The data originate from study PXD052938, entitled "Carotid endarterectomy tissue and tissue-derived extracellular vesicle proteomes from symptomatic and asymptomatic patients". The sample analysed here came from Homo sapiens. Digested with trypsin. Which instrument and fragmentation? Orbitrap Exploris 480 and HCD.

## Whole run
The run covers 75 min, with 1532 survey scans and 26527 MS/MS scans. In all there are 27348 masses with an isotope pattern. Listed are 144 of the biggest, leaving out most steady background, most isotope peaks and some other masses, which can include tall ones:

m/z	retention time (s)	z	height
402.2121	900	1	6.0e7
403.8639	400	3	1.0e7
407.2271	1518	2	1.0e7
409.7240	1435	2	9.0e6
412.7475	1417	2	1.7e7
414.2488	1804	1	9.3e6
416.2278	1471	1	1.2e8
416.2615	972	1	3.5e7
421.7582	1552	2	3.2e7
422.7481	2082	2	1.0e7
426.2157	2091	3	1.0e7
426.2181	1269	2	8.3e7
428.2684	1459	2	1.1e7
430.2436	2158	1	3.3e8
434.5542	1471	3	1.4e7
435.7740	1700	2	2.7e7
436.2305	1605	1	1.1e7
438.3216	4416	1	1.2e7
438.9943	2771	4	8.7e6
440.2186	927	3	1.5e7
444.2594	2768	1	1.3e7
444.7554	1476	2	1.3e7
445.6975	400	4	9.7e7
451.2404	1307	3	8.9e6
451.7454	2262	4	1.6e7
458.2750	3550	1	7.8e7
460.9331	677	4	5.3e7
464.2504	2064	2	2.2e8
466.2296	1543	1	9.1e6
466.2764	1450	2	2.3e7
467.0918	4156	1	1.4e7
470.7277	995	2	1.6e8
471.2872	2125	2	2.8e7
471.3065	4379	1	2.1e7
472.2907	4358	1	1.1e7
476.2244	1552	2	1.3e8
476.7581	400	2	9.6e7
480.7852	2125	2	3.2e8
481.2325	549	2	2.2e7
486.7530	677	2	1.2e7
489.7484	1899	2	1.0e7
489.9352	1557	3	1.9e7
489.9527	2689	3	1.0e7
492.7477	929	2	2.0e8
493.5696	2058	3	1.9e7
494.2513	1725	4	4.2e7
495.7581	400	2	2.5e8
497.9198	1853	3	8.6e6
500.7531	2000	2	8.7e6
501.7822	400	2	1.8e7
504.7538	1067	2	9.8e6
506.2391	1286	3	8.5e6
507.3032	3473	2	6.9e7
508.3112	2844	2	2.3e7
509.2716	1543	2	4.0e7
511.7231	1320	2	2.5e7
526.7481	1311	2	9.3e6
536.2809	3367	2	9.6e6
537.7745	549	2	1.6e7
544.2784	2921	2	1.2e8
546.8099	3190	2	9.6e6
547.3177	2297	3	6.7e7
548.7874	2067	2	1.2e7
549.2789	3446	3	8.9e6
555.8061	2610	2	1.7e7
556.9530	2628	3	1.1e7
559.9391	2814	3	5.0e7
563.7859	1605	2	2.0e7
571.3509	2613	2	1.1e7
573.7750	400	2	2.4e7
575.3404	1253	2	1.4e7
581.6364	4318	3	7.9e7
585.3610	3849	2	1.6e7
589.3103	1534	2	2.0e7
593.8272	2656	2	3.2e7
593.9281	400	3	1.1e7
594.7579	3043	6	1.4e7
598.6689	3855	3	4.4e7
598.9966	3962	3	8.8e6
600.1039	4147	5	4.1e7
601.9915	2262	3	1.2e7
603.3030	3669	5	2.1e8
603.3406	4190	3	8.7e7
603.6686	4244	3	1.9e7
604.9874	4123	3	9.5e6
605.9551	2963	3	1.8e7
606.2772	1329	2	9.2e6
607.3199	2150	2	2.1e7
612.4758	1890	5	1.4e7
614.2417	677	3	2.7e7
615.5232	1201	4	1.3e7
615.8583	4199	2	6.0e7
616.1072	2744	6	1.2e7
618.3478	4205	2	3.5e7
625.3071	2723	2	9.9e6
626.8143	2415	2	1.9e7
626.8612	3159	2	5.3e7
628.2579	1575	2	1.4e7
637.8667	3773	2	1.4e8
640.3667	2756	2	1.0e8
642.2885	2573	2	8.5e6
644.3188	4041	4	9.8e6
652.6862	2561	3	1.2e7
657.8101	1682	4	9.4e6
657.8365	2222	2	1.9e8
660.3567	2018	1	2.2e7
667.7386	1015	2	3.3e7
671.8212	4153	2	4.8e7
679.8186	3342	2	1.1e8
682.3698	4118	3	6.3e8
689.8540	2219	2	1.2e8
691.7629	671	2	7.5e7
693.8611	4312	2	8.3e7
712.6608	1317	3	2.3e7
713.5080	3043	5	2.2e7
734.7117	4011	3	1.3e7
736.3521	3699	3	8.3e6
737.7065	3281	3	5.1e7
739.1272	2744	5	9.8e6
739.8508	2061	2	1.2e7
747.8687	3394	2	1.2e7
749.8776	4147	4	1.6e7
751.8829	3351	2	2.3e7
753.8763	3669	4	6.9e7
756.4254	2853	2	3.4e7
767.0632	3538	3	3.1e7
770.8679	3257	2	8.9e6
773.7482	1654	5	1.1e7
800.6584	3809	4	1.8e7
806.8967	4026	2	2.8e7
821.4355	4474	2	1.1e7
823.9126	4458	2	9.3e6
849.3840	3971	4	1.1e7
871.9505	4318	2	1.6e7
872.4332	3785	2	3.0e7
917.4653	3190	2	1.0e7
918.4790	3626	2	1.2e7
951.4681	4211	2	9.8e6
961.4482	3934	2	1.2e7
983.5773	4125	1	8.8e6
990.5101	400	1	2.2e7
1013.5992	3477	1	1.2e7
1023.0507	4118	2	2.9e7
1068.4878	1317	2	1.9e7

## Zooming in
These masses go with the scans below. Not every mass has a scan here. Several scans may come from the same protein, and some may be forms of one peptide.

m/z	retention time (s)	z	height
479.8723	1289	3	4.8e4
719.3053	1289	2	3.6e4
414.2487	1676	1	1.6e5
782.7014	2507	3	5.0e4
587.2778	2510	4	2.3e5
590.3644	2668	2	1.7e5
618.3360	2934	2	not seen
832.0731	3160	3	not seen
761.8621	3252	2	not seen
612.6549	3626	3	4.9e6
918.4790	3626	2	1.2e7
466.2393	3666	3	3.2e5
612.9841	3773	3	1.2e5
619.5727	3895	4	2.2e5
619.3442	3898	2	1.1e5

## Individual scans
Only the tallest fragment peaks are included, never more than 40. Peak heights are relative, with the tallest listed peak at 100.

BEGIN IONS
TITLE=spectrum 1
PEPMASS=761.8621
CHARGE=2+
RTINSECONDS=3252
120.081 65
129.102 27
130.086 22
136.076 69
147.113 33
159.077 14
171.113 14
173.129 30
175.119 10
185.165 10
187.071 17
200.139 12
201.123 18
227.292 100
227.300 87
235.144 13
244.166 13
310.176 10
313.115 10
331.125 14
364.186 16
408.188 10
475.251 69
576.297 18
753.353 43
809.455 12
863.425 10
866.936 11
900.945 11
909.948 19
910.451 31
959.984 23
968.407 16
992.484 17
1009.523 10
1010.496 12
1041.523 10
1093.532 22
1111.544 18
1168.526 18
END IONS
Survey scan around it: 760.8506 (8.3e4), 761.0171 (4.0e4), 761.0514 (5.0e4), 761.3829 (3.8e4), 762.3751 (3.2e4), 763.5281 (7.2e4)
Best match: DASGVT[Dehydrated]FTWTPSSGK, 75%; DAS[Dehydrated]GVTFTWTPSSGK, 5%
Explained peaks under the best match:
ion	m/z
y1	147.113
y5	475.251
y6	576.297
y8	863.425
y9	1010.496
y10	1093.532
b2	187.071
b4	331.125
y1-18	129.102
y1-17	130.086
y9-18	992.484
b4-18	313.115
a2	159.077
precursor-17(2+)	753.353
imm. F	120.081

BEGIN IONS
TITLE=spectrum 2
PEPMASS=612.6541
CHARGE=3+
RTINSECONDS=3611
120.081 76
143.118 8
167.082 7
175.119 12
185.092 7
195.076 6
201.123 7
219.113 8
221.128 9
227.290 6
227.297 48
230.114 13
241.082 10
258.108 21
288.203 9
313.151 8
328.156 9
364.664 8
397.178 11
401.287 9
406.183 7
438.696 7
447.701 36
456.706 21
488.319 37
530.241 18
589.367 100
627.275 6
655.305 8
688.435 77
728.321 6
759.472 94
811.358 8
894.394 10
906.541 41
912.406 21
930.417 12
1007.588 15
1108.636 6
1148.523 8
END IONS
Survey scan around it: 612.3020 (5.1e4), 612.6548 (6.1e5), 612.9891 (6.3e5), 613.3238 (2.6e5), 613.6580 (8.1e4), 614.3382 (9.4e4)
Best match: QEPSQGTTTFAVTSILR, 99%
Explained peaks:
ion	m/z
y1	175.119
y2	288.203
y3	401.287
y4	488.319
y5	589.367
y6	688.435
y7	759.472
y8	906.541
y9	1007.588
y10	1108.636
b2	258.108
b6	627.275
b7	728.321
b9	930.417
b11	1148.523
b2-17	241.082
b8-18	811.358
b9-18	912.406
a2	230.114
int(PS-18)	167.082
int(PS)	185.092
int(VT)	201.123
int(FA)	219.113
int(PSQ)	313.151
imm. F	120.081

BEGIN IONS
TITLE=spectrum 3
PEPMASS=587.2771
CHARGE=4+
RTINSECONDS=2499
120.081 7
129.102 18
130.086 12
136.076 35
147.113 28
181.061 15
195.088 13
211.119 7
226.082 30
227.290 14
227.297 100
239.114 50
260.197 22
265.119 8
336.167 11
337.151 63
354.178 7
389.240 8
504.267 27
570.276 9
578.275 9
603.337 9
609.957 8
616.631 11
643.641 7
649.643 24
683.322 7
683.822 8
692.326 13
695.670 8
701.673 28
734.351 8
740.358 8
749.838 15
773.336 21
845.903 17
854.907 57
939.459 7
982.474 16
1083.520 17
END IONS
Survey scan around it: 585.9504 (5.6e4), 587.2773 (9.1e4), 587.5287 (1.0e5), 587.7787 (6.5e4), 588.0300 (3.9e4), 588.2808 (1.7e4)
Best match: ENGVTHPIDYHTTDYVDEIK, 99%
Explained peaks:
ion	m/z
y1	147.113
y2	260.197
y3	389.240
y4	504.267
y5	603.337
y8	982.474
y9	1083.520
y11(2+)	692.326
y12(2+)	749.838
y14(2+)	854.907
y14(3+)	570.276
y16(3+)	649.643
y18(3+)	701.673
y1-18	129.102
y1-17	130.086
y11-18(2+)	683.322
y14-18(2+)	845.903
b2-18	226.082
int(TH-28)	211.119
int(TH)	239.114
int(THP)	336.167
imm. Y	136.076
y11-18(2+) 13C	683.822

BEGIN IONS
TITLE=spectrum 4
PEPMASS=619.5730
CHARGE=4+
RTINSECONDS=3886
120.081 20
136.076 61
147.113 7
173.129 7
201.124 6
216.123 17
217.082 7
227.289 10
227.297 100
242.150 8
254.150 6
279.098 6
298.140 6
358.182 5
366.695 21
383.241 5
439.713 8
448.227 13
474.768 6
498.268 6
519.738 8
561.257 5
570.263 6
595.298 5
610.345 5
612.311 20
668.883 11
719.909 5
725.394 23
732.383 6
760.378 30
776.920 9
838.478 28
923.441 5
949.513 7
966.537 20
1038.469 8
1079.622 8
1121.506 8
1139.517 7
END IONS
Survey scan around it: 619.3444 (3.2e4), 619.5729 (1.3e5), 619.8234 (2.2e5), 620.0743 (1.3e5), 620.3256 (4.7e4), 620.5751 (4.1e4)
Best match: LFHTNFYDTVGTIQLINDHVK, 99%
Explained peaks:
ion	m/z
y1	147.113
y3	383.241
y4	498.268
y5	612.311
y6	725.394
y7	838.478
y8	966.537
y9	1079.622
y12(2+)	668.883
y14(2+)	776.920
b6	760.378
b7	923.441
b8	1038.469
b8(2+)	519.738
b9	1139.517
b9(2+)	570.263
y8-17	949.513
y8-18(2+)	474.768
y11-18(2+)	610.345
b5-18	595.298
b9-18	1121.506
b9-18(2+)	561.257
a6	732.383
int(TV-28)	173.129
int(TV)	201.124
int(DT)	217.082
int(IQ)	242.150
int(YD)	279.098
imm. F	120.081
imm. Y	136.076

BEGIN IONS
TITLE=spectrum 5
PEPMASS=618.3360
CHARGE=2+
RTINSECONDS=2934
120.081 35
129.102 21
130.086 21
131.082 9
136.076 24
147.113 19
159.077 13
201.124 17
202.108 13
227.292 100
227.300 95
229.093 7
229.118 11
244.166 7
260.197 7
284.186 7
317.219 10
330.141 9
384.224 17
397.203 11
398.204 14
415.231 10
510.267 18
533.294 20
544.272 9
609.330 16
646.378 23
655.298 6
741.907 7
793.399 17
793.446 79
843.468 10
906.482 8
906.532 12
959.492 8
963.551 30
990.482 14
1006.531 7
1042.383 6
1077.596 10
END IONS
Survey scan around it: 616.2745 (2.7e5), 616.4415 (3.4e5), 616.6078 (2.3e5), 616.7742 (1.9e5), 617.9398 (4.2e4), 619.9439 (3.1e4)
Best match: TGNGLFLSEGLK, 99%
Explained peaks:
ion	m/z
y1	147.113
y2	260.197
y3	317.219
y5	533.294
y6	646.378
y7	793.446
y8	906.532
y9	963.551
y10	1077.596
b2	159.077
b4	330.141
y1-18	129.102
y1-17	130.086
a2	131.082
precursor-18(2+)	609.330
int(LS)	201.124
int(GNG)	229.093
imm. F	120.081

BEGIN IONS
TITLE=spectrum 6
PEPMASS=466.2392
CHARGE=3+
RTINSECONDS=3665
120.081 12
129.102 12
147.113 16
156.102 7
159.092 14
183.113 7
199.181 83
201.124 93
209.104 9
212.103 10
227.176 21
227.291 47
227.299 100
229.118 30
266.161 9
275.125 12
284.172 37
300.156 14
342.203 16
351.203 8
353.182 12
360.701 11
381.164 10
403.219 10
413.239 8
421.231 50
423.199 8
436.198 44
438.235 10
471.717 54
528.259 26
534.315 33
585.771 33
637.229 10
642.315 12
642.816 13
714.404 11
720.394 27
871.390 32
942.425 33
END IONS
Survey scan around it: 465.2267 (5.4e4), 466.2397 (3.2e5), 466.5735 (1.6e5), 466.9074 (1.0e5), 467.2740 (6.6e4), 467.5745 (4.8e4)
Best match: LLDIAC[Trioxidation]WIHHK, 90%
Explained peaks:
ion	m/z
y1	147.113
y2	284.172
y3	421.231
y4	534.315
y5	720.394
y5(2+)	360.701
y6	871.390
y6(2+)	436.198
y7	942.425
y7(2+)	471.717
y8(2+)	528.259
y9(2+)	585.771
y10(2+)	642.315
b2	227.176
b3	342.203
y1-18	129.102
y2-18	266.161
y3-18	403.219
a2	199.181
int(LD-28)	201.124
int(LD)	229.118
int(HH)	275.125
int(DIA)	300.156
int(LDIA)	413.239
imm. W	159.092
y10(2+) 13C	642.816

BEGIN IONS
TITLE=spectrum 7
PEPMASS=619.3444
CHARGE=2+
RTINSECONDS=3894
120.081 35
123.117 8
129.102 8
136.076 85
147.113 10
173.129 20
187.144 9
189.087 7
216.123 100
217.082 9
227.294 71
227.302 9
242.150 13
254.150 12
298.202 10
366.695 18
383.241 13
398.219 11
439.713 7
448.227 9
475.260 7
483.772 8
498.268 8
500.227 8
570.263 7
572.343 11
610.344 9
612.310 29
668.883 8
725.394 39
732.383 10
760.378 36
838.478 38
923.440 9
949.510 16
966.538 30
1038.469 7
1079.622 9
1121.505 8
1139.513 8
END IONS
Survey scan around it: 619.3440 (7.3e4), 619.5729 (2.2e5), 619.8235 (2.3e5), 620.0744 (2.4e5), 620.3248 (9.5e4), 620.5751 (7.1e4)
Compared with scan 4, the neutral mass is about 1237.59 Da lighter. Shared peaks include scan 4's y1, y3, y4, y5, y6, y7, y8 and y9.
Best match: GTIQLINDHVK, 90%
Explained peaks:
ion	m/z
y1	147.113
y3	383.241
y4	498.268
y5	612.310
y6	725.394
y7	838.478
y8	966.538
y8(2+)	483.772
y9	1079.622
y1-18	129.102
y8-17	949.510
y8-17(2+)	475.260
b3-18	254.150
precursor-18(2+)	610.344

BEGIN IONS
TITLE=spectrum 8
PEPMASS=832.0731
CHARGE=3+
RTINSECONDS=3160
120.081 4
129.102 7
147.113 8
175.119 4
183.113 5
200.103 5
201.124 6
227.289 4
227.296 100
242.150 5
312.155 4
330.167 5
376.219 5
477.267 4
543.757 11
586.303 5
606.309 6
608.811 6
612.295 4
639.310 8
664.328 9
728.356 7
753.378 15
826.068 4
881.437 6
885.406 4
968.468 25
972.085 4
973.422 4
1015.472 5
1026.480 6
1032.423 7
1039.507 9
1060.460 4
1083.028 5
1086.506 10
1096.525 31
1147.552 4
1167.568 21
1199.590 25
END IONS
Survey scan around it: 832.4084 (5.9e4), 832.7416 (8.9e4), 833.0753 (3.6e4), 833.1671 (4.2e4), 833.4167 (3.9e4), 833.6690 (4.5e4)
Best match: LSELDDRADALQAGASQFETSAAK, 99%
Explained peaks:
ion	m/z
y1	147.113
y4	376.219
y5	477.267
y6	606.309
y7	753.378
y8	881.437
y9	968.468
y10	1039.507
y11	1096.525
y12	1167.568
y20(2+)	1026.480
y21(2+)	1083.028
y22(2+)	1147.552
b2	201.124
b3	330.167
b9	1015.472
b10	1086.506
b10(2+)	543.757
b11	1199.590
b12(2+)	664.328
b14(2+)	728.356
y1-18	129.102
y13-18(2+)	639.310
b2-18	183.113
b3-18	312.155
precursor-18(3+)	826.068
int(QA)	200.103
int(LQ)	242.150
imm. F	120.081

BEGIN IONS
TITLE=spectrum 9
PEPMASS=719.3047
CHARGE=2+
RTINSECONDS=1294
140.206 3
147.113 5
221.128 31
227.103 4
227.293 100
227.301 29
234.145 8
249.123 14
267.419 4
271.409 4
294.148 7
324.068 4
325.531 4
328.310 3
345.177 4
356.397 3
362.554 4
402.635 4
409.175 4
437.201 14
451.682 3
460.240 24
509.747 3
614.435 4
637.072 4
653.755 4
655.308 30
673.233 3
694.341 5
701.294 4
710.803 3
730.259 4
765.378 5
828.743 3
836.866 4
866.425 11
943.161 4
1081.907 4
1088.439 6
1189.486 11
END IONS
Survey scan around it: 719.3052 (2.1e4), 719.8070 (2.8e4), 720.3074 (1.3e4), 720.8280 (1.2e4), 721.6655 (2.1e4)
Best match: TFTC[Cysteinyl]TAAYPESK, 90%
Explained peaks:
ion	m/z
y1	147.113
y2	234.145
y4	460.240
y6	694.341
y7	765.378
y8	866.425
y9	1088.439
y10	1189.486
b2	249.123
b5	673.233
y3-18	345.177
a2	221.128

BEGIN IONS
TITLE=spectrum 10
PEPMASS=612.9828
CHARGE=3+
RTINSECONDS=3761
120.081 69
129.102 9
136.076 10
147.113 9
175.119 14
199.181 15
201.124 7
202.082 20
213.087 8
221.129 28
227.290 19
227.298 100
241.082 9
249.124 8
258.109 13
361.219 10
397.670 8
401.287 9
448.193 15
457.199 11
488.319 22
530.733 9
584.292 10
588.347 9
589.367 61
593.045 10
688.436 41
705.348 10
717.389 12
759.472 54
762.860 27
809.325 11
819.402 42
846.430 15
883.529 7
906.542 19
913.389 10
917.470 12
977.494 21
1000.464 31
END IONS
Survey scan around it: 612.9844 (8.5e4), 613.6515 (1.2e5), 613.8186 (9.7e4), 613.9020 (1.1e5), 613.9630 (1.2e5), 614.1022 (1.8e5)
Compared with scan 2, the neutral mass is about 0.99 Da heavier. The peaks in common include that scan's b2, y1, y3, y4, y5, y6, y7 and y8.
Best match: QEPSQ[Deamidated]GTTTFAVTSILR, 75%; Q[Deamidated]EPSQGTTTFAVTSILR, 15%
Explained peaks under the best match:
ion	m/z
y1	175.119
y3	401.287
y4	488.319
y5	589.367
y6	688.436
y7	759.472
y8	906.542
b2	258.109
y16-17(2+)	846.430
b2-17	241.082
b9-18	913.389
int(VT)	201.124
int(TF-28)	221.129
int(TF)	249.124
imm. F	120.081

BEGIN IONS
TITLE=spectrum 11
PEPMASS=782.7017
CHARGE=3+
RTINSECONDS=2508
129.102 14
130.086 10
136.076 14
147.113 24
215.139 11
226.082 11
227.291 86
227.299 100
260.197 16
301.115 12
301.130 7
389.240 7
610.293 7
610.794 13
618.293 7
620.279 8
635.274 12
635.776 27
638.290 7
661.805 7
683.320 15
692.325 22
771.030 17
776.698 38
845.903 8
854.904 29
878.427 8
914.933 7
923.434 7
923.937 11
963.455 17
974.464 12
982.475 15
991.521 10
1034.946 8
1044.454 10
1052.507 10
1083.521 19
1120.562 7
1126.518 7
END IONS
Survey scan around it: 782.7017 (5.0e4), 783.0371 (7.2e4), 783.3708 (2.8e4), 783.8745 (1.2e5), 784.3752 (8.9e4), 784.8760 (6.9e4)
Same neutral mass as scan 3, at another charge and at about the same time. Recurring here: that scan's y1, y2, y3, y8, y9, y11(2+) and y14(2+).
Best match: ENGVTHPIDYHTTDYVDEIK, 99%
Explained peaks:
ion	m/z
y1	147.113
y2	260.197
y3	389.240
y8	982.475
y9	1083.521
y10(2+)	610.794
y11(2+)	692.325
y14(2+)	854.904
y15(2+)	923.434
b3	301.115
b6	638.290
b9	963.455
b10	1126.518
y1-18	129.102
y1-17	130.086
y11-18(2+)	683.320
y14-18(2+)	845.903
b2-18	226.082
b6-18	620.279
b18-18(2+)	1034.946
a6	610.293
precursor-18(3+)	776.698
int(YH)	301.130
imm. Y	136.076
y15(2+) 13C	923.937

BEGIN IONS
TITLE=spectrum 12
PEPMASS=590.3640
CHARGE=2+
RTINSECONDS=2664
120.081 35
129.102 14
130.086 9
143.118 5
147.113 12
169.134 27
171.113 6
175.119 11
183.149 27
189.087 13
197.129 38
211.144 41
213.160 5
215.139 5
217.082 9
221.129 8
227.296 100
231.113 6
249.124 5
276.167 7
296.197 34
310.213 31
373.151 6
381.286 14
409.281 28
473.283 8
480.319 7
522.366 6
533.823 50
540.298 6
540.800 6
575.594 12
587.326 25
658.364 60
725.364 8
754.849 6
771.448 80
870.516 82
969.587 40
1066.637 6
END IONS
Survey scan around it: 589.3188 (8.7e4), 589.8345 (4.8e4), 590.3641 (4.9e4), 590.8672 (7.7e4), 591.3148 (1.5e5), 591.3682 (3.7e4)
Best match: LPVVLANGQIR, 99%
Explained peaks:
ion	m/z
y1	175.119
y4	473.283
y5	587.326
y6	658.364
y7	771.448
y8	870.516
y9	969.587
y10	1066.637
y10(2+)	533.823
b2	211.144
b3	310.213
b4	409.281
b5	522.366
a2	183.149
a4	381.286
int(PV-28)	169.134
int(PV)	197.129
int(VL)	213.160
int(PVV)	296.197
int(PVVLA)	480.319

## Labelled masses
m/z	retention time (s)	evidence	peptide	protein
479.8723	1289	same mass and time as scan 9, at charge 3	TFTC[Cysteinyl]TAAYPESK	IGHA1
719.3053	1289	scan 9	TFTC[Cysteinyl]TAAYPESK	IGHA1
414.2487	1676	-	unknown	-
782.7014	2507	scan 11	ENGVTHPIDYHTTDYVDEIK	VAT1
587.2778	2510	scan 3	ENGVTHPIDYHTTDYVDEIK	VAT1
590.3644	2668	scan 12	LPVVLANGQIR	FCGBP
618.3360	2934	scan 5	TGNGLFLSEGLK	SERPINA1
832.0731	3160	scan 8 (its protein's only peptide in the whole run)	LSELDDRADALQAGASQFETSAAK	VAMP3 (or a close relative) (rests on one peptide)
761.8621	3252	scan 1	DASGVT[Dehydrated]FTWTPSSGK (site uncertain)	IGHA1
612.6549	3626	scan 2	QEPSQGTTTFAVTSILR	IGHA1
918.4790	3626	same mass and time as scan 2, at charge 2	QEPSQGTTTFAVTSILR	IGHA1
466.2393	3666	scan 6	LLDIAC[Trioxidation]WIHHK	CTSD
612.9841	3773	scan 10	QEPSQ[Deamidated]GTTTFAVTSILR (site uncertain)	IGHA1
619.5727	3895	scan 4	LFHTNFYDTVGTIQLINDHVK	SERPINA4
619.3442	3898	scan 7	GTIQLINDHVK	SERPINA4

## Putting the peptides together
- Scans 1, 2, 9 and 10: 3 peptides of Immunoglobulin heavy constant alpha 1 (IGHA1, P01876). These scans cover residues 154-168, 201-212 and 283-299 of its 398 residues.
- Scans 4 and 7: 2 peptides of Kallistatin (SERPINA4, P29622). These scans cover residues 167-187 of its 427 residues.